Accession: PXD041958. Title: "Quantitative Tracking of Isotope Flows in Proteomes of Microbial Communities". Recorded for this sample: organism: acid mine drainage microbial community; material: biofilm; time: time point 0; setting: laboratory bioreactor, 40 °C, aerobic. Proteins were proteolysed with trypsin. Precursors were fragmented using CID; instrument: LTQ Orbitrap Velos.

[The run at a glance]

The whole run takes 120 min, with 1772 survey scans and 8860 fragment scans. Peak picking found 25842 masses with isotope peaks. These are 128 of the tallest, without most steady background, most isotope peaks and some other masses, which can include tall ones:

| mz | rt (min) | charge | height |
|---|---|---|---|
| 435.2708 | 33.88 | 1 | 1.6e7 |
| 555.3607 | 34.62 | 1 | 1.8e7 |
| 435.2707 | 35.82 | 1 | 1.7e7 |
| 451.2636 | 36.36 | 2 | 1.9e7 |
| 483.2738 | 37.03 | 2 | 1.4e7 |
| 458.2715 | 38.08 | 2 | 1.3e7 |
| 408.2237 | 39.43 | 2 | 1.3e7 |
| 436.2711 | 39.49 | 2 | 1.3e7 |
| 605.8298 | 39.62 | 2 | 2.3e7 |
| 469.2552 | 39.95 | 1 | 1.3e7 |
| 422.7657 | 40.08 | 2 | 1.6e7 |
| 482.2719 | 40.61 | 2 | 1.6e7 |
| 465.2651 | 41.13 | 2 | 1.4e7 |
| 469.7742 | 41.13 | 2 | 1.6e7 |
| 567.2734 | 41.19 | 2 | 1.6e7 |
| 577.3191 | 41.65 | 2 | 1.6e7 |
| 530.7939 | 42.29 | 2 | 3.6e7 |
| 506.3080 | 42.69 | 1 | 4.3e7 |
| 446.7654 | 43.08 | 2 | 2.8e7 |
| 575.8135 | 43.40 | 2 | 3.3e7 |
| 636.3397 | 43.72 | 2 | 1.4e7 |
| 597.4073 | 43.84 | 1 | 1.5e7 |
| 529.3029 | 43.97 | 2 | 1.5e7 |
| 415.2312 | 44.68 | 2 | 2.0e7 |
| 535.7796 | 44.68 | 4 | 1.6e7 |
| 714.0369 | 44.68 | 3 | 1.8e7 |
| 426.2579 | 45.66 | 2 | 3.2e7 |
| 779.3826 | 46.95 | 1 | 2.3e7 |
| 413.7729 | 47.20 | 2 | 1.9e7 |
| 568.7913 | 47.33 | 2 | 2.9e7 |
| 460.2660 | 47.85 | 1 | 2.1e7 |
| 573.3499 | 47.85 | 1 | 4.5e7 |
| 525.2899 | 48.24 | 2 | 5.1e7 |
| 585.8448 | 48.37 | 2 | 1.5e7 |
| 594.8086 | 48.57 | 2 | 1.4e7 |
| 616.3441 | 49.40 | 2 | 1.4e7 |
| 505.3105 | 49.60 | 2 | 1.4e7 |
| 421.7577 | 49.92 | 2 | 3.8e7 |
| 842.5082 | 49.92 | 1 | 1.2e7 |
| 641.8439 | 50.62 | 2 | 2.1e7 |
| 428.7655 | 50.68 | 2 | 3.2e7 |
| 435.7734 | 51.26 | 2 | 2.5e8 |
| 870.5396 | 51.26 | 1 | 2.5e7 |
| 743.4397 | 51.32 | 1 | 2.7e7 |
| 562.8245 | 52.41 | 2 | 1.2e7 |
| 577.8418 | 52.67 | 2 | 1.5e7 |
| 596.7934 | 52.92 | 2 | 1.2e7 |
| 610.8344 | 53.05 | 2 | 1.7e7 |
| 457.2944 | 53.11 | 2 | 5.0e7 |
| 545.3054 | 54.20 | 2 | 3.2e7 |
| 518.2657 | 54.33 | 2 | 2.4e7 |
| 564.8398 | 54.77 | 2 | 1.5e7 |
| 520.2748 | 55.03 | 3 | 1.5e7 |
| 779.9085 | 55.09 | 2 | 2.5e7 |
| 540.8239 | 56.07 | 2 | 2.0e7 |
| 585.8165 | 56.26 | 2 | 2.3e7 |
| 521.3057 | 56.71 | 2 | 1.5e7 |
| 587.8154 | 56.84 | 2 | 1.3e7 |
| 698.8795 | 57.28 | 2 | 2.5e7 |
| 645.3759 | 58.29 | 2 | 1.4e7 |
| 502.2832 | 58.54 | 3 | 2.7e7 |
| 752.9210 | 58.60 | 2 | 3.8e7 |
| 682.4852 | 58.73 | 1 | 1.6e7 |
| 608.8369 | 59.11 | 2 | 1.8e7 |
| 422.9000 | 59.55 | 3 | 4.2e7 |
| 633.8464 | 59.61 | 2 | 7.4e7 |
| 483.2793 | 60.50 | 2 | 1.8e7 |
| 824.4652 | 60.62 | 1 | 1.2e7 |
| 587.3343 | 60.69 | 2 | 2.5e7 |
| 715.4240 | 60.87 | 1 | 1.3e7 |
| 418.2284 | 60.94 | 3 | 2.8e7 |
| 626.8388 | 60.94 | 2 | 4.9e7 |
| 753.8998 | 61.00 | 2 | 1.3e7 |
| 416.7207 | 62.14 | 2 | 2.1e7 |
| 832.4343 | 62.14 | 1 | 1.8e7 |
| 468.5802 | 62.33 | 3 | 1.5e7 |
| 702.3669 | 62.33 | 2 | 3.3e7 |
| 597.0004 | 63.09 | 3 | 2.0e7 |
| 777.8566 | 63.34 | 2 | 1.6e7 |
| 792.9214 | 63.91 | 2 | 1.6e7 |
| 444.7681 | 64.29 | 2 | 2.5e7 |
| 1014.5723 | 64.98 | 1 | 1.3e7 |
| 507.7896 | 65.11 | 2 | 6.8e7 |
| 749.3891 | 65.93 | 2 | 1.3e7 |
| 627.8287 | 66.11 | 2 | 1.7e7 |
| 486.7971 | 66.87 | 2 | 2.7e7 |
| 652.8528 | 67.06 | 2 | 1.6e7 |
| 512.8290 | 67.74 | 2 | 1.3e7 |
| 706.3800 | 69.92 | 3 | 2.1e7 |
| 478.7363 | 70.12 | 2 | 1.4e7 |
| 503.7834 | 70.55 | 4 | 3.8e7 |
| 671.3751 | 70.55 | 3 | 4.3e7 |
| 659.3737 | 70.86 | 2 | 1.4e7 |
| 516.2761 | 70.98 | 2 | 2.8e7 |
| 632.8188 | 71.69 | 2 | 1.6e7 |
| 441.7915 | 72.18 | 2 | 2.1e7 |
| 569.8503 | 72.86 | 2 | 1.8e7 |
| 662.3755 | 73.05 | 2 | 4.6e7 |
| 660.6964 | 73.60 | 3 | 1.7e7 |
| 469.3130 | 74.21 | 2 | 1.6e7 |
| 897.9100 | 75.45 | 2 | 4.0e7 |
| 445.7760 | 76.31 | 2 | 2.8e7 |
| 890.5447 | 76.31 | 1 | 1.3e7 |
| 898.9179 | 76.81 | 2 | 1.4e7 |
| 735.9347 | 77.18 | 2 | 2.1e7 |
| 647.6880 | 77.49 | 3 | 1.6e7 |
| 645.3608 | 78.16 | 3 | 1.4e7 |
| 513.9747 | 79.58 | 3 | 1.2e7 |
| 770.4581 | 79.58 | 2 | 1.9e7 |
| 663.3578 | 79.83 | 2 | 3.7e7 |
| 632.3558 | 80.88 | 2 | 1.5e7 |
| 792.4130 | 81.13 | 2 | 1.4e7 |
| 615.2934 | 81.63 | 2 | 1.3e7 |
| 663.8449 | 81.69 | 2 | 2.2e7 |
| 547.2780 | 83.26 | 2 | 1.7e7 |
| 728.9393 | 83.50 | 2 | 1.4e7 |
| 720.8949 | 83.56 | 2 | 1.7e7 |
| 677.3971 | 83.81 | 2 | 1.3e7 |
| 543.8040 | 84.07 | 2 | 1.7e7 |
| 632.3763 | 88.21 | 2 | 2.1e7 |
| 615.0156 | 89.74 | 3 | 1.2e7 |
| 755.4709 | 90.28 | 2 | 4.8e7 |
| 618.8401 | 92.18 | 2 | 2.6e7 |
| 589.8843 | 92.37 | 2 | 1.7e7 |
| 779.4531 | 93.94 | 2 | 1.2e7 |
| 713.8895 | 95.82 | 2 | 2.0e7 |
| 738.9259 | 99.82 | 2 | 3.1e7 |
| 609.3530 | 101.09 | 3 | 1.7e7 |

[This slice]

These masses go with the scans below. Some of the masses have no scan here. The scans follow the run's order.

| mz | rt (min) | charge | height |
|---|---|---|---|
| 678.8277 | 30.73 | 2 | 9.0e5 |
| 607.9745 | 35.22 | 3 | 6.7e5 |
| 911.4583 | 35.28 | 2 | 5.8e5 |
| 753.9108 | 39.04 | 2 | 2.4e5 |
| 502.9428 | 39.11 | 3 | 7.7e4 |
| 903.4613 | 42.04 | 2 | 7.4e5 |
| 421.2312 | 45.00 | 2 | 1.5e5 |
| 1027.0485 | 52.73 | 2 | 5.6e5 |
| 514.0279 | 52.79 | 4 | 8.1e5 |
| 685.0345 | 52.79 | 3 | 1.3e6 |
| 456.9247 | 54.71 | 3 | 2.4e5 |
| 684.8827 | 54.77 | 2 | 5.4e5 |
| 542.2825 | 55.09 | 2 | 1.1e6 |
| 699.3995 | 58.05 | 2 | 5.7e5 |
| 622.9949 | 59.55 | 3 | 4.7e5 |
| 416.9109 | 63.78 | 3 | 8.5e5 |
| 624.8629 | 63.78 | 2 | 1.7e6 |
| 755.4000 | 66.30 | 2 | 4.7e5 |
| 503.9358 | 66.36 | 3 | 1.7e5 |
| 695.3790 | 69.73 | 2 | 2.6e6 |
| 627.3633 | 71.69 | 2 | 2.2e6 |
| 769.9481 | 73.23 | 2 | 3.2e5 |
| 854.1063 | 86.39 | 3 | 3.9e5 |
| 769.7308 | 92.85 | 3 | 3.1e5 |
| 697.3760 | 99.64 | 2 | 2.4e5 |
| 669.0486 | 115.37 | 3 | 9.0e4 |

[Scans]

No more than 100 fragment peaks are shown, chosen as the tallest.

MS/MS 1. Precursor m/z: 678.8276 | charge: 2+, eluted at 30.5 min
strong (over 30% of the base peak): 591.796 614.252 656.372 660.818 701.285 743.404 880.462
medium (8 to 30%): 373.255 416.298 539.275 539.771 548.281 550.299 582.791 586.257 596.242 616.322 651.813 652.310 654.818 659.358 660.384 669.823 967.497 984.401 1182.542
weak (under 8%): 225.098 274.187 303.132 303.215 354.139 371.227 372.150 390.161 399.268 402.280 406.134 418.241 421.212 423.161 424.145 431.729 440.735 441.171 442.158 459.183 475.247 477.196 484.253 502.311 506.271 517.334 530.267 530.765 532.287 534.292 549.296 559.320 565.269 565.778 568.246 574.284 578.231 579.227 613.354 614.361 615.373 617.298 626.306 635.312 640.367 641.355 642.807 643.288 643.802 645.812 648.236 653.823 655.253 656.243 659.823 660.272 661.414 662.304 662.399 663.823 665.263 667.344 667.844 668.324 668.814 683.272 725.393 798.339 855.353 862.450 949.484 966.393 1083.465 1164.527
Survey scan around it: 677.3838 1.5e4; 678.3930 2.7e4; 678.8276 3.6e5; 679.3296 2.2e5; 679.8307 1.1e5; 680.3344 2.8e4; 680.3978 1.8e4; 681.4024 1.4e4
Peak labels: 274.187 (y_2 +VR), 373.255 (y_3 +V), 559.320 (y_5 +GE), 656.372 (y_6 +P), 743.404 (y_7 +S), 880.462 (y_8 +H), 440.735 (y_8(2+)), 967.497 (y_9 +S), 484.253 (y_9(2+)), 548.281 (y_10(2+) +Q), 591.796 (y_11(2+) +S), 635.312 (y_12(2+) +S), 390.161 (b_4), 477.196 (b_5 +S), 614.252 (b_6 +H), 701.285 (b_7 +S), 798.339 (b_8 +P), 855.353 (b_9 +G), 984.401 (b_10 +E), 1083.465 (b_11 +V), 1182.542 (b_12 +V), 725.393 (y_7-H2O), 862.450 (y_8-H2O), 431.729 (y_8-H2O(2+)), 949.484 (y_9-H2O), 475.247 (y_9-H2O(2+)), 539.275 (y_10-H2O(2+)), 539.771 (y_10-NH3(2+)), 582.791 (y_11-H2O(2+)), 626.306 (y_12-H2O(2+)), 372.150 (b_4-H2O), 459.183 (b_5-H2O), 596.242 (b_6-H2O), 683.272 (b_7-H2O), 966.393 (b_10-H2O), 1164.527 (b_12-H2O), 586.257 (a_6), 669.823 (parent-H2O(2+)), 225.098 (int. SH), 303.132 (int. SSQ)
Top hit: SSSQSHSPGEVVR - confident, 99%

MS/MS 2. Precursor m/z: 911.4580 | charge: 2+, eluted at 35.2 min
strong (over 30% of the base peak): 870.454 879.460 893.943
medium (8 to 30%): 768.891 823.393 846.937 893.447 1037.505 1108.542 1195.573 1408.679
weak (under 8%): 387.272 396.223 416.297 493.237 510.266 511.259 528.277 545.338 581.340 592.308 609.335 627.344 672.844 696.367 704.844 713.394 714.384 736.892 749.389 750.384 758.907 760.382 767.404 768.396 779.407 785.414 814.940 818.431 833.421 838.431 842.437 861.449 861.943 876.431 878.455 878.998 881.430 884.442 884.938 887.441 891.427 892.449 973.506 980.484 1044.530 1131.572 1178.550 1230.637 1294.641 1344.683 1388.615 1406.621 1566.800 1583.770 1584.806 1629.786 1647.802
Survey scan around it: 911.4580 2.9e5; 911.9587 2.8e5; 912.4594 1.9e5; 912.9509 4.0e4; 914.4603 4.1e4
Peak labels: 416.297 (y_3 +LKR), 545.338 (y_4 +E), 779.407 (y_6 +SM(ox)), 893.447 (y_7 +N), 980.484 (y_8 +S), 1037.505 (y_9 +G), 1108.542 (y_10 +A), 1195.573 (y_11 +S), 1294.641 (y_12 +V), 1408.679 (y_13 +N), 704.844 (y_13(2+)), 768.891 (y_14(2+) +K), 818.431 (y_15(2+) +V), 846.937 (y_16(2+) +G), 528.277 (b_5), 627.344 (b_6 +V), 714.384 (b_7 +S), 785.414 (b_8 +A), 842.437 (b_9 +G), 1406.621 (b_14), 1647.802 (b_16 +LK), 876.431 (y_7-NH3), 973.506 (y_9-CH4SO), 1131.572 (y_11-CH4SO), 1178.550 (y_11-NH3), 1230.637 (y_12-CH4SO), 1344.683 (y_13-CH4SO), 672.844 (y_13-CH4SO(2+)), 736.892 (y_14-CH4SO(2+)), 760.382 (y_14-NH3(2+)), 814.940 (y_16-CH4SO(2+)), 838.431 (y_16-NH3(2+)), 396.223 (b_4-H2O), 510.266 (b_5-H2O), 609.335 (b_6-H2O), 696.367 (b_7-H2O), 767.404 (b_8-H2O), 768.396 (b_8-NH3), 1388.615 (b_14-H2O), 1629.786 (b_16-H2O), 879.460 (parent-CH4SO(2+))
Top hit: EGVKNVSAGSNSM(ox)ELKR - confident, 99%

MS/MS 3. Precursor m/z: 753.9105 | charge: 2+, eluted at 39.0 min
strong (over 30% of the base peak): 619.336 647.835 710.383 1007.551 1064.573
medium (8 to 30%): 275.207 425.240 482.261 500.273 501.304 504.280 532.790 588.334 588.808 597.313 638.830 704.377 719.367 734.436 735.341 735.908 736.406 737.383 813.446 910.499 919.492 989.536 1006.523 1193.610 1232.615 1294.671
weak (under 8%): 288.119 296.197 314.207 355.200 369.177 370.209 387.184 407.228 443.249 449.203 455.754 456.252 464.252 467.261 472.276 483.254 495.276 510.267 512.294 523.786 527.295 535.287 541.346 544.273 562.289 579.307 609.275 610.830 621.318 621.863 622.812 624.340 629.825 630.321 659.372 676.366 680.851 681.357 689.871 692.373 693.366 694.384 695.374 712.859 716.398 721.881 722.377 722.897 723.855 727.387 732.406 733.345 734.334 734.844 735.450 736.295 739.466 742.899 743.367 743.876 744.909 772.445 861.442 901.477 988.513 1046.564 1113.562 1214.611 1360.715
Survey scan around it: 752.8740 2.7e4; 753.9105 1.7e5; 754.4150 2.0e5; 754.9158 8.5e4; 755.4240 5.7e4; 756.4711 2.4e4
Peak labels: 275.207 (y_2 +KK), 501.304 (y_4 +PE), 588.334 (y_5 +S), 659.372 (y_6 +A), 716.398 (y_7 +G), 813.446 (y_8 +P), 407.228 (y_8(2+)), 910.499 (y_9 +P), 455.754 (y_9(2+)), 1007.551 (y_10 +P), 504.280 (y_10(2+)), 1064.573 (y_11 +G), 532.790 (y_11(2+)), 1193.610 (y_12 +Q(deam)), 1294.671 (y_13 +T), 647.835 (y_13(2+)), 704.377 (y_14(2+) +L), 314.207 (b_3 +VLT), 443.249 (b_4 +Q(deam)), 500.273 (b_5 +G), 694.384 (b_7 +PP), 919.492 (b_10 +PGA), 1006.523 (b_11 +S), 1232.615 (b_13 +PE), 1360.715 (b_14 +K), 680.851 (b_14(2+)), 989.536 (y_10-H2O), 495.276 (y_10-H2O(2+)), 1046.564 (y_11-H2O), 523.786 (y_11-H2O(2+)), 638.830 (y_13-H2O(2+)), 695.374 (y_14-H2O(2+)), 296.197 (b_3-H2O), 425.240 (b_4-H2O), 482.261 (b_5-H2O), 579.307 (b_6-H2O), 676.366 (b_7-H2O), 901.477 (b_10-H2O), 988.513 (b_11-H2O), 1214.611 (b_13-H2O), 472.276 (a_5), 744.909 (parent-H2O(2+)), 288.119 (int. TQ(deam)G), 355.200 (int. PEK), 681.357 (b_14(2+) iso1)
Top hit: VLTQ(deam)GPPPGASPEKK - confident, 99%

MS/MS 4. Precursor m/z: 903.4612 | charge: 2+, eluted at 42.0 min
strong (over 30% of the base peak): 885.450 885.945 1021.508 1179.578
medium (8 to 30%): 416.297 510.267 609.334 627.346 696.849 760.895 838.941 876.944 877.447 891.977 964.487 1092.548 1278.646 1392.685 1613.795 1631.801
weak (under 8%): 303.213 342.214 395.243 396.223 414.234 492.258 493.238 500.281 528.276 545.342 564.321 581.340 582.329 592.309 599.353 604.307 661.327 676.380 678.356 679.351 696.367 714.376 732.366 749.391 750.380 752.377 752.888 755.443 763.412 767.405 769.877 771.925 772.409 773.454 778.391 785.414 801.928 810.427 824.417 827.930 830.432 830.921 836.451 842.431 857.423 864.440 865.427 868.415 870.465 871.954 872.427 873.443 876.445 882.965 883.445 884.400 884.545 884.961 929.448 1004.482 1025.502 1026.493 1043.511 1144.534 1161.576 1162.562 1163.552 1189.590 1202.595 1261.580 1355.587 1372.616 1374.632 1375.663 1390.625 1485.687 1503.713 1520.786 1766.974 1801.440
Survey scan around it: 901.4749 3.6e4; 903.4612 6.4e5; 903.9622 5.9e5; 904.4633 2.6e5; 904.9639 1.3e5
Compared with scan 2, this peptide measures about 15.99 Da lighter. Recurring here: scan 2's b_5, b_6, b_7, b_8, b_9, y_3 and y_4. Moved by the same mass: scan 2's b_14 to 1390.625, b_16 to 1631.801, y_6 to 763.412, y_7 to 877.447, y_8 to 964.487.
Peak labels: 303.213 (y_2 +KR), 416.297 (y_3 +L), 545.342 (y_4 +E), 676.380 (y_5 +M), 763.412 (y_6 +S), 877.447 (y_7 +N), 964.487 (y_8 +S), 1021.508 (y_9 +G), 1092.548 (y_10 +A), 1179.578 (y_11 +S), 1278.646 (y_12 +V), 1392.685 (y_13 +N), 696.849 (y_13(2+)), 1520.786 (y_14 +K), 760.895 (y_14(2+)), 810.427 (y_15(2+) +V), 838.941 (y_16(2+) +G), 414.234 (b_4), 528.276 (b_5 +N), 627.346 (b_6 +V), 714.376 (b_7 +S), 785.414 (b_8 +A), 842.431 (b_9 +G), 1043.511 (b_11 +SN), 1261.580 (b_13 +SM), 1390.625 (b_14 +E), 1503.713 (b_15 +L), 1631.801 (b_16 +K), 1004.482 (y_9-NH3), 1161.576 (y_11-H2O), 1375.663 (y_13-NH3), 752.377 (y_14-NH3(2+)), 830.432 (y_16-NH3(2+)), 396.223 (b_4-H2O), 510.267 (b_5-H2O), 609.334 (b_6-H2O), 696.367 (b_7-H2O), 767.405 (b_8-H2O), 824.417 (b_9-H2O), 1025.502 (b_11-H2O), 1026.493 (b_11-NH3), 1372.616 (b_14-H2O), 1485.687 (b_15-H2O), 1613.795 (b_16-H2O), 500.281 (a_5), 599.353 (a_6), 342.214 (int. VKN)
Top hit: EGVKNVSAGSNSMELKR - confident, 99%

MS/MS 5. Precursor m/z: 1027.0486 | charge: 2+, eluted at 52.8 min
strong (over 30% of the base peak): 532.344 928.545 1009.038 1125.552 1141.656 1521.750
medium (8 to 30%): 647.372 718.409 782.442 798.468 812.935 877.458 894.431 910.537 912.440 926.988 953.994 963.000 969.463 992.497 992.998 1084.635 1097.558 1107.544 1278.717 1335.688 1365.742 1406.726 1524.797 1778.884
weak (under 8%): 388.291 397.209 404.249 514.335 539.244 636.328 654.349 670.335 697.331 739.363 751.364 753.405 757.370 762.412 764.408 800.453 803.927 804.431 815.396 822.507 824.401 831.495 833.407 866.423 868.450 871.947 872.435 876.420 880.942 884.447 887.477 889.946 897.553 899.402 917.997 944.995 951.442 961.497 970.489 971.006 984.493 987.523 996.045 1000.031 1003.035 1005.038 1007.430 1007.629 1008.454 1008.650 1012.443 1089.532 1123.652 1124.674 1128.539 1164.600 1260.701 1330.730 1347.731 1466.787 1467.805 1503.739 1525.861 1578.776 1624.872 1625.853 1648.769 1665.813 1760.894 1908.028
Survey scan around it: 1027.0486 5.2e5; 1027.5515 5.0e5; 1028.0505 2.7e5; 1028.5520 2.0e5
Peak labels: 388.291 (y_3 +IKK), 532.344 (y_5 +GS), 647.372 (y_6 +D), 718.409 (y_7 +A), 831.495 (y_8 +L), 928.545 (y_9 +P), 1084.635 (y_11 +GV), 1141.656 (y_12 +G), 1278.717 (y_13 +H), 1365.742 (y_14 +S), 1466.787 (y_15 +T), 762.412 (y_16(2+) +G), 1624.872 (y_17 +T), 812.935 (y_17(2+)), 877.458 (y_18(2+) +Q(deam)), 926.988 (y_19(2+) +V), 912.440 (b_9), 969.463 (b_10 +G), 1125.552 (b_12 +GV), 1335.688 (b_14 +PL), 1406.726 (b_15 +A), 1521.750 (b_16 +D), 1578.776 (b_17 +G), 1665.813 (b_18 +S), 833.407 (b_18(2+)), 1778.884 (b_19 +I), 889.946 (b_19(2+)), 953.994 (b_20(2+) +K), 514.335 (y_5-H2O), 910.537 (y_9-H2O), 1123.652 (y_12-H2O), 1260.701 (y_13-H2O), 1347.731 (y_14-H2O), 753.405 (y_16-H2O(2+)), 803.927 (y_17-H2O(2+)), 804.431 (y_17-NH3(2+)), 868.450 (y_18-H2O(2+)), 961.497 (y_20-H2O(2+)), 670.335 (b_7-H2O), 757.370 (b_8-H2O), 894.431 (b_9-H2O), 951.442 (b_10-H2O), 1107.544 (b_12-H2O), 1503.739 (b_16-H2O), 1648.769 (b_18-NH3), 824.401 (b_18-H2O(2+)), 1760.894 (b_19-H2O), 880.942 (b_19-H2O(2+)), 944.995 (b_20-H2O(2+)), 884.447 (a_9), 1097.558 (a_12), 397.209 (int. PLAD)
Top hit: ISVQ(deam)TGTSHGGVPLADGSIKK - confident, 99%

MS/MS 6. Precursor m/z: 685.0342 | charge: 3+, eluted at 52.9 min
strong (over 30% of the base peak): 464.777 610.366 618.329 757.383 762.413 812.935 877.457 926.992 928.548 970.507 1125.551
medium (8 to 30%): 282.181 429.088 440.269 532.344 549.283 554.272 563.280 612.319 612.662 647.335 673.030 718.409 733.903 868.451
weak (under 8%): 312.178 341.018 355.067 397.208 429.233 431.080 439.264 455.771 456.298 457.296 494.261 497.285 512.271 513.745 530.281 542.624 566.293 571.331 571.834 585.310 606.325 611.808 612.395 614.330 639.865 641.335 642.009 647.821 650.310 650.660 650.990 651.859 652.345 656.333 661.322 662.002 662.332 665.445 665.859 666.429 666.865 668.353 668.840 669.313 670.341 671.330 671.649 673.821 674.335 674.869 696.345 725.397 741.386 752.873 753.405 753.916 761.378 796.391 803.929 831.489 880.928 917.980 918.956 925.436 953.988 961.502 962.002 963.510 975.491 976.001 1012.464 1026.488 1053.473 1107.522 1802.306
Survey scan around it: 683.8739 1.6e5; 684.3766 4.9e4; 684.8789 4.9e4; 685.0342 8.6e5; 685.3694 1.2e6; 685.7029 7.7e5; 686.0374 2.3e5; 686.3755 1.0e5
Same neutral mass as scan 5, in a different charge state and at about the same time. The peaks in common include that scan's y_5, y_7, y_8, y_9, y_16(2+), y_17(2+), y_18(2+) and y_19(2+).
Peak labels: 532.344 (y_5), 718.409 (y_7 +AD), 831.489 (y_8 +L), 928.548 (y_9 +P), 464.777 (y_9(2+)), 571.331 (y_12(2+) +GGV), 639.865 (y_13(2+) +H), 733.903 (y_15(2+) +TS), 762.413 (y_16(2+) +G), 812.935 (y_17(2+) +T), 877.457 (y_18(2+) +Q(deam)), 585.310 (y_18(3+)), 926.992 (y_19(2+) +V), 618.329 (y_19(3+)), 970.507 (y_20(2+) +S), 647.335 (y_20(3+)), 429.233 (b_4), 530.281 (b_5 +T), 1026.488 (b_11), 513.745 (b_11(2+)), 1125.551 (b_12 +V), 563.280 (b_12(2+)), 611.808 (b_13(2+) +P), 668.353 (b_14(2+) +L), 761.378 (b_16(2+) +AD), 953.988 (b_20(2+)), 455.771 (y_9-H2O(2+)), 674.869 (y_14-NH3(2+)), 753.405 (y_16-H2O(2+)), 803.929 (y_17-H2O(2+)), 868.451 (y_18-H2O(2+)), 917.980 (y_19-H2O(2+)), 961.502 (y_20-H2O(2+)), 962.002 (y_20-NH3(2+)), 282.181 (b_3-H2O), 512.271 (b_5-H2O), 670.341 (b_7-H2O), 671.330 (b_7-NH3), 554.272 (b_12-H2O(2+)), 752.873 (b_16-NH3(2+)), 397.208 (int. PLAD), 571.834 (y_12(2+) iso1)
Top hit: ISVQ(deam)TGTSHGGVPLADGSIKK - confident, 99%

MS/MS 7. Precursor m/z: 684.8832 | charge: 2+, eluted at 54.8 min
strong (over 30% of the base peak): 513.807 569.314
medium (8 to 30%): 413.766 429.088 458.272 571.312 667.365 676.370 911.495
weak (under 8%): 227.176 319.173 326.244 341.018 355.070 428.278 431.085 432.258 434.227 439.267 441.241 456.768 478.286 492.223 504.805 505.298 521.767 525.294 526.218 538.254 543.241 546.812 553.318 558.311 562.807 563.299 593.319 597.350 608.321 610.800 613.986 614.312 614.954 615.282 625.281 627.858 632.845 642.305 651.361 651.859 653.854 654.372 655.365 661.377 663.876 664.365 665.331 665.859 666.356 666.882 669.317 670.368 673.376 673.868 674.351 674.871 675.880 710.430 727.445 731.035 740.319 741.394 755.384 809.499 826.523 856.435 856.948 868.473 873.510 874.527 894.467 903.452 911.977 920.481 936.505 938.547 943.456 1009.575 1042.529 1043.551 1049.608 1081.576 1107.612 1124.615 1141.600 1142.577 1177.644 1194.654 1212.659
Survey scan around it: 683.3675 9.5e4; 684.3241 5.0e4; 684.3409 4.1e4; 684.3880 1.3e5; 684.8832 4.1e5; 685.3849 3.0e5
Peak labels: 458.272 (y_4), 727.445 (y_6 +IR), 826.523 (y_7 +V), 413.766 (y_7(2+)), 478.286 (y_8(2+) +E), 513.807 (y_9(2+) +A), 571.312 (y_10(2+) +D), 627.858 (y_11(2+) +L), 543.241 (b_5), 642.305 (b_6 +V), 755.384 (b_7 +I), 911.495 (b_8 +R), 1107.612 (b_10 +PV), 1194.654 (b_11 +S), 441.241 (y_4-NH3), 597.350 (y_5-NH3), 710.430 (y_6-NH3), 809.499 (y_7-NH3), 938.547 (y_8-NH3), 1009.575 (y_9-NH3), 504.805 (y_9-H2O(2+)), 505.298 (y_9-NH3(2+)), 1124.615 (y_10-NH3), 562.807 (y_10-NH3(2+)), 526.218 (b_5-NH3), 625.281 (b_6-NH3), 894.467 (b_8-NH3), 614.312 (a_6), 675.880 (parent-H2O(2+)), 676.370 (parent-NH3(2+))
Top hit: NLDAEVIRPVSR - confident, 99%

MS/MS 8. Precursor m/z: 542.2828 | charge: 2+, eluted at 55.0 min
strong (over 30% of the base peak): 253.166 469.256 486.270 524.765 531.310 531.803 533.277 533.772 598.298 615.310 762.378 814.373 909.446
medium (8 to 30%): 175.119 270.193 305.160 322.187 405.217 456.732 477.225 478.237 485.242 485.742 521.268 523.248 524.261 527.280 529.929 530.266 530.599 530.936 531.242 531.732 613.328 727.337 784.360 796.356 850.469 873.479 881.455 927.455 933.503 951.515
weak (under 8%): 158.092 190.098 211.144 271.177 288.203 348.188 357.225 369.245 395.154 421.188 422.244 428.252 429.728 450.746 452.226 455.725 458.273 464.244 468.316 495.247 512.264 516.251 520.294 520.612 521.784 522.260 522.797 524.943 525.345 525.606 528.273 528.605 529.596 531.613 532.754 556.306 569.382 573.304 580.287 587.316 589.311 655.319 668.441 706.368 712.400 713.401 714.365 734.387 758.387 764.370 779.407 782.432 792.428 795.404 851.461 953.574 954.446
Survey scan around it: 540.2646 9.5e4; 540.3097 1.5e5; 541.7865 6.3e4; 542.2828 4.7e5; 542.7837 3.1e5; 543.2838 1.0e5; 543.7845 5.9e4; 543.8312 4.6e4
Peak labels: 175.119 (y_1 +R), 322.187 (y_2 +F), 469.256 (y_3 +F), 598.298 (y_4 +E), 727.337 (y_5 +E), 814.373 (y_6 +S), 485.742 (y_7(2+) +R), 270.193 (b_2 +IR), 357.225 (b_3 +S), 486.270 (b_4 +E), 615.310 (b_5 +E), 762.378 (b_6 +F), 909.446 (b_7 +F), 158.092 (y_1-NH3), 305.160 (y_2-NH3), 452.226 (y_3-NH3), 580.287 (y_4-H2O), 796.356 (y_6-H2O), 477.225 (y_7-NH3(2+)), 253.166 (b_2-NH3), 458.273 (a_4), 587.316 (a_5), 734.387 (a_6), 881.455 (a_7), 533.277 (parent-H2O(2+)), 533.772 (parent-NH3(2+))
Top hit: IRSEEFFR - confident, 99%

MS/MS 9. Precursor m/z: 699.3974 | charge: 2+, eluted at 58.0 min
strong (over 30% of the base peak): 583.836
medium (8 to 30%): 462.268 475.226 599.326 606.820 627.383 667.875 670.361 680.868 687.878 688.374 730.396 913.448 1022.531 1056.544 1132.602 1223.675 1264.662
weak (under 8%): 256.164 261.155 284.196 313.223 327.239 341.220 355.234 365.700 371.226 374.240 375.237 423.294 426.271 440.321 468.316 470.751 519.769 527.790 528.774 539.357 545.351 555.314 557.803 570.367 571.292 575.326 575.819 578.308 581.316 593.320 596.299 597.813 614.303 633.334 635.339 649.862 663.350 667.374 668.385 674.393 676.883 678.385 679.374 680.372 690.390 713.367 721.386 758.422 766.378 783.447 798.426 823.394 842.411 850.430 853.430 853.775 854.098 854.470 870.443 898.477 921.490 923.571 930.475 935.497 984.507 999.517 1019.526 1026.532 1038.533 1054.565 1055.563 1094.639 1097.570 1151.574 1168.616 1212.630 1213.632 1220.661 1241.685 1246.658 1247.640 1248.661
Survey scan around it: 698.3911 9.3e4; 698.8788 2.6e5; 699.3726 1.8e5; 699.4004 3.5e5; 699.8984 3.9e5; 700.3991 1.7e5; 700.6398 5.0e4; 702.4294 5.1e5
Peak labels: 475.226 (y_4), 730.396 (y_6 +VR), 365.700 (y_6(2+)), 930.475 (y_8 +AE), 557.803 (y_10(2+) +AL), 593.320 (y_11(2+) +A), 649.862 (y_12(2+) +L), 284.196 (b_3 +VLA), 355.234 (b_4 +A), 468.316 (b_5 +L), 539.357 (b_6 +A), 668.385 (b_7 +E), 923.571 (b_9 +VR), 1094.639 (b_11 +GN), 1223.675 (b_12 +Q(deam)), 614.303 (y_5-NH3), 713.367 (y_6-NH3), 842.411 (y_7-NH3), 913.448 (y_8-NH3), 1026.532 (y_9-NH3), 1097.570 (y_10-NH3), 1168.616 (y_11-NH3), 327.239 (a_4), 440.321 (a_5), 690.390 (parent-H2O(2+)), 256.164 (int. LAA)
Top hit: VLAALAEVRGNQ(deam)R - confident, 98%

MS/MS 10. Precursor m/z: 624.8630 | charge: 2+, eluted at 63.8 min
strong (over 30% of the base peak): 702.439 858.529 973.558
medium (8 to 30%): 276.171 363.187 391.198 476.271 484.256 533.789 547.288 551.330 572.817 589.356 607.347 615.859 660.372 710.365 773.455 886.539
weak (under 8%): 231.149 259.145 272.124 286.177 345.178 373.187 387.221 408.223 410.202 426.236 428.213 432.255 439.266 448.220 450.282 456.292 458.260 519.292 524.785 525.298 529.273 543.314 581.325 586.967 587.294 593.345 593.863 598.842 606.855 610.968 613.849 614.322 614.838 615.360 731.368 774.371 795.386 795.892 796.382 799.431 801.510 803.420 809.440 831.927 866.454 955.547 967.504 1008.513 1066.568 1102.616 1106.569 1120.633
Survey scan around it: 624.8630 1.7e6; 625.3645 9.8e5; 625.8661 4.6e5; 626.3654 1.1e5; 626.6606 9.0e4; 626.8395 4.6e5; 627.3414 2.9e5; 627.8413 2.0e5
Peak labels: 363.187 (y_3 +SEK), 476.271 (y_4 +I), 589.356 (y_5 +L), 702.439 (y_6 +L), 801.510 (y_7 +V), 858.529 (y_8 +G), 551.330 (y_10(2+) +KD), 276.171 (b_2 +FK), 391.198 (b_3 +D), 448.220 (b_4 +G), 547.288 (b_5 +V), 660.372 (b_6 +L), 773.455 (b_7 +L), 886.539 (b_8 +I), 1102.616 (b_10 +SE), 345.178 (y_3-H2O), 458.260 (y_4-H2O), 286.177 (y_5-H2O(2+)), 259.145 (b_2-NH3), 373.187 (b_3-H2O), 529.273 (b_5-H2O), 519.292 (a_5), 615.859 (parent-H2O(2+)), 272.124 (int. DGV)
Top hit: FKDGVLLISEK - confident, 99%

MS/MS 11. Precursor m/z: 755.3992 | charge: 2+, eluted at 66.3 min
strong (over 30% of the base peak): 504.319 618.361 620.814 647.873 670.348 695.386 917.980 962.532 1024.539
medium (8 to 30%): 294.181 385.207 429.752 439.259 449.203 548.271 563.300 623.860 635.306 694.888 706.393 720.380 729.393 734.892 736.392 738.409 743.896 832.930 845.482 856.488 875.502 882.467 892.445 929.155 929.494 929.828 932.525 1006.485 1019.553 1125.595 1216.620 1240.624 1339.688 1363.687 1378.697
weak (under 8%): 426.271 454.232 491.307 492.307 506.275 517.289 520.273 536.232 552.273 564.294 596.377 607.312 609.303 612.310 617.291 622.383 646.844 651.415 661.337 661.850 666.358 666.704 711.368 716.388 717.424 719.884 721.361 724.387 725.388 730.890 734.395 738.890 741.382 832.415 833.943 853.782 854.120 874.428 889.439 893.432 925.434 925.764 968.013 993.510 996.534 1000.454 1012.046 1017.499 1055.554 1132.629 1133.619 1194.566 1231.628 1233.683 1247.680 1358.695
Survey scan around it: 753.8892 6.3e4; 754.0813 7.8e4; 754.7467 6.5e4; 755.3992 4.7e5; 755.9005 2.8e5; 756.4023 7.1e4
Peak labels: 294.181 (y_2 +FK), 504.319 (y_4 +PL), 618.361 (y_5 +N), 875.502 (y_7 +KE), 962.532 (y_8 +S), 1125.595 (y_9 +Y), 563.300 (y_9(2+)), 1240.624 (y_10 +D), 620.814 (y_10(2+)), 1339.688 (y_11 +V), 670.348 (y_11(2+)), 719.884 (y_12(2+) +V), 385.207 (b_4), 548.271 (b_5 +Y), 635.306 (b_6 +S), 892.445 (b_8 +KE), 1006.485 (b_9 +N), 552.273 (b_10(2+) +P), 1216.620 (b_11 +L), 1363.687 (b_12 +F), 729.393 (y_6-H2O), 661.337 (y_11-H2O(2+)), 711.368 (y_12-NH3(2+)), 617.291 (b_6-H2O), 874.428 (b_8-H2O), 520.273 (a_5), 607.312 (a_6), 454.232 (int. ENPL)
Top hit: AVVDYSKENPLFK - confident, 99%

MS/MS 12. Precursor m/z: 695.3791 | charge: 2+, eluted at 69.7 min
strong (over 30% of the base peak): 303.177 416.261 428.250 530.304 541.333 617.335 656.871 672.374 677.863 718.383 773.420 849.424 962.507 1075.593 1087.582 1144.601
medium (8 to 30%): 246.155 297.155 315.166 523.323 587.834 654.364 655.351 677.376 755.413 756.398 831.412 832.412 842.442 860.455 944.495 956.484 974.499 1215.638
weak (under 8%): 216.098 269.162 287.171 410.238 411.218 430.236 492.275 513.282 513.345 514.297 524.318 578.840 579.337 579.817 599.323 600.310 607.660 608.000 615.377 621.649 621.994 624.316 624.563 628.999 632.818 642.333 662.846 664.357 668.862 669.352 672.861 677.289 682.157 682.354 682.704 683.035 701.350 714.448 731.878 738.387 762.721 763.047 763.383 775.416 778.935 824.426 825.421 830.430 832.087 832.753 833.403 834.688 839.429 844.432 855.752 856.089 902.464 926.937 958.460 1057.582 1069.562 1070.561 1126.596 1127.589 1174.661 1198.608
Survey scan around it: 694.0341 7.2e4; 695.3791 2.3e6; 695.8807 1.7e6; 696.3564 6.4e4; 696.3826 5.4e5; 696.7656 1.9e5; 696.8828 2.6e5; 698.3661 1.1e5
Peak labels: 246.155 (y_2 +AR), 303.177 (y_3 +G), 416.261 (y_4 +L), 530.304 (y_5 +N), 617.335 (y_6 +S), 718.383 (y_7 +T), 849.424 (y_8 +M), 962.507 (y_9 +I), 1075.593 (y_10 +L), 1174.661 (y_11 +V), 587.834 (y_11(2+)), 216.098 (b_2 +NT), 315.166 (b_3 +V), 428.250 (b_4 +L), 541.333 (b_5 +I), 672.374 (b_6 +M), 773.420 (b_7 +T), 860.455 (b_8 +S), 974.499 (b_9 +N), 1087.582 (b_10 +L), 1144.601 (b_11 +G), 1215.638 (b_12 +A), 513.282 (y_5-NH3), 599.323 (y_6-H2O), 600.310 (y_6-NH3), 701.350 (y_7-NH3), 831.412 (y_8-H2O), 944.495 (y_9-H2O), 1057.582 (y_10-H2O), 297.155 (b_3-H2O), 410.238 (b_4-H2O), 523.323 (b_5-H2O), 654.364 (b_6-H2O), 655.351 (b_6-NH3), 755.413 (b_7-H2O), 756.398 (b_7-NH3), 842.442 (b_8-H2O), 956.484 (b_9-H2O), 1069.562 (b_10-H2O), 1070.561 (b_10-NH3), 1126.596 (b_11-H2O), 1198.608 (b_12-NH3), 287.171 (a_3)
Top hit: NTVLIMTSNLGAR - confident, 99%

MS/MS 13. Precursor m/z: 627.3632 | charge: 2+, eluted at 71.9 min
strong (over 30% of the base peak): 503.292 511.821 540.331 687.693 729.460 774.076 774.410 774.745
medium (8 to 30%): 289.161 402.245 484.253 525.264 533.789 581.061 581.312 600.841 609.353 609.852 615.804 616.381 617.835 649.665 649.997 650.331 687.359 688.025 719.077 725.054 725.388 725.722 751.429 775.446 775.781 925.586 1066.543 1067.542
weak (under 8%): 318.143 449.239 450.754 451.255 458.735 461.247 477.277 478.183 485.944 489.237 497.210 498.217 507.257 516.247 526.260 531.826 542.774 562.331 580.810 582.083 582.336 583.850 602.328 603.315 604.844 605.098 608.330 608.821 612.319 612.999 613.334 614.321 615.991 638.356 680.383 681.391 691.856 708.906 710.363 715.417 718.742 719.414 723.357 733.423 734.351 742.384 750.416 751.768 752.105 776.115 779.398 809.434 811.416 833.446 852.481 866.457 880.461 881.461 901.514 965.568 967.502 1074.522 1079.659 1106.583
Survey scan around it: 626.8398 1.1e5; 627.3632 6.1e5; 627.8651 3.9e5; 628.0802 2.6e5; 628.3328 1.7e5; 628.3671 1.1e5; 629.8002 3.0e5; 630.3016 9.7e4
Peak labels: 289.161 (y_2 +NR), 402.245 (y_3 +L), 503.292 (y_4 +T), 616.381 (y_5 +L), 729.460 (y_6 +L), 925.586 (y_8 +PV), 511.821 (y_9(2+) +P), 1079.659 (y_10 +G), 540.331 (y_10(2+)), 583.850 (y_11(2+) +S), 525.264 (b_6), 638.356 (b_7 +L), 751.429 (b_8 +L), 852.481 (b_9 +T), 965.568 (b_10 +L), 531.826 (y_10-NH3(2+)), 507.257 (b_6-H2O), 733.423 (b_8-H2O)
Top hit: SSGPPVLLTLNR - confident, 99%

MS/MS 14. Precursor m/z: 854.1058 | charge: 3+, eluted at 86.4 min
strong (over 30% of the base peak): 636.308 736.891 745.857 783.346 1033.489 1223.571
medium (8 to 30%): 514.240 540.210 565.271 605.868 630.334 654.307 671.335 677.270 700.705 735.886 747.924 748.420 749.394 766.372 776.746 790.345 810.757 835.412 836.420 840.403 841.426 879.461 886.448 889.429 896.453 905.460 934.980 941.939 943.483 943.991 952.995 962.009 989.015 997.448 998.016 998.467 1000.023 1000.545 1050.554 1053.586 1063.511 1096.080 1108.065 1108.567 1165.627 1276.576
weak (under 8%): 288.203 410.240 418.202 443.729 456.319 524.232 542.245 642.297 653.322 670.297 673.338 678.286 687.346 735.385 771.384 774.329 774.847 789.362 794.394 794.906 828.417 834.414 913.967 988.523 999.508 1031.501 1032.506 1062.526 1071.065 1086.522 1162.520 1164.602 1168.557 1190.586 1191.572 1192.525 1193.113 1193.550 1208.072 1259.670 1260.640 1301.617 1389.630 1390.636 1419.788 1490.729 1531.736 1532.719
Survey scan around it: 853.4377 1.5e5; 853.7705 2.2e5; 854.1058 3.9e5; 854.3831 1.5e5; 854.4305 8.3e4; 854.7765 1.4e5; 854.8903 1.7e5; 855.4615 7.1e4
Peak labels: 418.202 (y_4), 565.271 (y_5 +F), 636.308 (y_6 +A), 749.394 (y_7 +L), 886.448 (y_8 +H), 443.729 (y_8(2+)), 1259.670 (y_11 +PYL), 630.334 (y_11(2+)), 736.891 (y_13(2+) +RG), 794.394 (y_14(2+) +D), 879.461 (y_16(2+) +GL), 943.483 (y_17(2+) +Q), 1000.023 (y_18(2+) +L), 1050.554 (y_19(2+) +T), 1108.065 (y_20(2+) +D), 1164.602 (y_21(2+) +L), 776.746 (y_21(3+)), 673.338 (b_6), 1086.522 (b_10), 905.460 (b_16(2+)), 962.009 (b_17(2+) +L), 1071.065 (b_19(2+) +AF), 934.980 (y_17-NH3(2+)), 542.245 (b_5-H2O), 840.403 (b_8-H2O), 771.384 (b_14-H2O(2+)), 828.417 (b_15-NH3(2+)), 896.453 (b_16-H2O(2+)), 952.995 (b_17-H2O(2+)), 988.523 (b_18-H2O(2+)), 989.015 (b_18-NH3(2+)), 1062.526 (b_19-NH3(2+)), 943.991 (y_17(2+) iso1), 1108.567 (y_20(2+) iso1)
Top hit: ETLDTLQGLDRGPYLHLAFGGER picked at isotope +2 - confident, 99%

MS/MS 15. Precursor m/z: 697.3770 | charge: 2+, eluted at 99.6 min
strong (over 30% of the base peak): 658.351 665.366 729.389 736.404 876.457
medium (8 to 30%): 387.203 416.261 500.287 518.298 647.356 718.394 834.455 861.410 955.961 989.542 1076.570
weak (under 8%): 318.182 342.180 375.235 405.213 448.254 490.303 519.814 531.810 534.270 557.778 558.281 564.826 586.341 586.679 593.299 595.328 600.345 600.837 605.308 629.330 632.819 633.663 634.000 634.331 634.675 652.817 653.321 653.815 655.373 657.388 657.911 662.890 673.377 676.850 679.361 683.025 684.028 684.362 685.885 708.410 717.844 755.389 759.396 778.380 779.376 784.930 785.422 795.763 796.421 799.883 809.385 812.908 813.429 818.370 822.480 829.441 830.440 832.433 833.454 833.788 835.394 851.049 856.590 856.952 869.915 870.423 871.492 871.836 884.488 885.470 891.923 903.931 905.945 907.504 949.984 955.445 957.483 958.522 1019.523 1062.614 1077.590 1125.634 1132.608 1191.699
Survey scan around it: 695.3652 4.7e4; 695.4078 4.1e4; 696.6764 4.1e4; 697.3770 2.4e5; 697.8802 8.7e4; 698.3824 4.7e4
Peak labels: 375.235 (y_3 +LSR), 658.351 (y_6 +PGE), 729.389 (y_7 +A), 876.457 (y_8 +F), 989.542 (y_9 +L), 1076.570 (y_10 +S), 595.328 (y_11(2+) +L), 318.182 (b_3 +GFL), 405.213 (b_4 +S), 518.298 (b_5 +L), 665.366 (b_6 +F), 736.404 (b_7 +A), 833.454 (b_8 +P), 1019.523 (b_10 +GE), 1132.608 (b_11 +L), 387.203 (b_4-H2O), 500.287 (b_5-H2O), 647.356 (b_6-H2O), 718.394 (b_7-H2O), 490.303 (a_5), 708.410 (a_7)
Top hit: GFLSLFAPGELSR - confident, 99%

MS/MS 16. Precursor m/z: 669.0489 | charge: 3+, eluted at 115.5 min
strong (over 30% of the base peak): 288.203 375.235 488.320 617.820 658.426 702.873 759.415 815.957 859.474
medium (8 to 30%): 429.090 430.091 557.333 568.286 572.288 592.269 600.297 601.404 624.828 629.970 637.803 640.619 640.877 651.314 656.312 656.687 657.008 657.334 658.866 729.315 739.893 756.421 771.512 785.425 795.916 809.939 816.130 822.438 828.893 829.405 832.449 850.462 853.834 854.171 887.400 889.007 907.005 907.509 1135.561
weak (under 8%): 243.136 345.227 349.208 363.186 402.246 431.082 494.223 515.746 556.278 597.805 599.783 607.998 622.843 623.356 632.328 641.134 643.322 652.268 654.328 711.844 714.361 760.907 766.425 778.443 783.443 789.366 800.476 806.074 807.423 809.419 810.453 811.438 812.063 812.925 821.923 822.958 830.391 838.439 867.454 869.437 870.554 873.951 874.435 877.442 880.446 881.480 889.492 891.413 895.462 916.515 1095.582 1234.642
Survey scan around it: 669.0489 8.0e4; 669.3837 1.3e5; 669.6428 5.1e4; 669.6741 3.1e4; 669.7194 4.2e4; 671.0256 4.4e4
Peak labels: 288.203 (y_2 +IR), 375.235 (y_3 +S), 488.320 (y_4 +I), 601.404 (y_5 +L), 658.426 (y_6 +G), 771.512 (y_7 +L), 1135.561 (b_10), 568.286 (b_10(2+)), 1234.642 (b_11 +V), 617.820 (b_11(2+)), 702.873 (b_13(2+) +LG), 759.415 (b_14(2+) +L), 815.957 (b_15(2+) +I), 859.474 (b_16(2+) +S), 850.462 (b_16-H2O(2+)), 907.005 (b_17-H2O(2+)), 907.509 (b_17-H2O(2+) iso1)
Top hit: HLLVVDEEEAVLGLISIR - fairly confident, 90%

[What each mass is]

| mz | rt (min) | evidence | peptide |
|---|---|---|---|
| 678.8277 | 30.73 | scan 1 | SSSQSHSPGEVVR |
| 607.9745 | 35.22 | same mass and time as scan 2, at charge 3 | EGVKNVSAGSNSM(ox)ELKR |
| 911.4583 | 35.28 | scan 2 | EGVKNVSAGSNSM(ox)ELKR |
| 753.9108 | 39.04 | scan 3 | VLTQ(deam)GPPPGASPEKK |
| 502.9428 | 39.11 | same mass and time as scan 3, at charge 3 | VLTQ(deam)GPPPGASPEKK |
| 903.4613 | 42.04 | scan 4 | EGVKNVSAGSNSMELKR |
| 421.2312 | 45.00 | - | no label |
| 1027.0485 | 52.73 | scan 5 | ISVQ(deam)TGTSHGGVPLADGSIKK |
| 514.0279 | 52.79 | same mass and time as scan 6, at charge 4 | ISVQ(deam)TGTSHGGVPLADGSIKK |
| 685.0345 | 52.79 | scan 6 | ISVQ(deam)TGTSHGGVPLADGSIKK |
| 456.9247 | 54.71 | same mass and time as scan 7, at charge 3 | NLDAEVIRPVSR |
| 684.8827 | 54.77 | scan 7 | NLDAEVIRPVSR |
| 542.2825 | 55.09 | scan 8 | IRSEEFFR |
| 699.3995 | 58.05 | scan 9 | VLAALAEVRGNQ(deam)R |
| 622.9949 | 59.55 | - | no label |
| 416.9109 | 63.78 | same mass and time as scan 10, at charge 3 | FKDGVLLISEK |
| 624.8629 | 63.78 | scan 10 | FKDGVLLISEK |
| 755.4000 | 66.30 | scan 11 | AVVDYSKENPLFK |
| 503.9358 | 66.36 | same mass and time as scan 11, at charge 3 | AVVDYSKENPLFK |
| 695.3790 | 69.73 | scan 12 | NTVLIMTSNLGAR |
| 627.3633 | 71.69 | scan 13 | SSGPPVLLTLNR |
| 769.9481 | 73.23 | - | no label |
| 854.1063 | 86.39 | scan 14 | ETLDTLQGLDRGPYLHLAFGGER picked at isotope +2 |
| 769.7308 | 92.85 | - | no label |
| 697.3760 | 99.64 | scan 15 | GFLSLFAPGELSR |
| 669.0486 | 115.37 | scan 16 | HLLVVDEEEAVLGLISIR |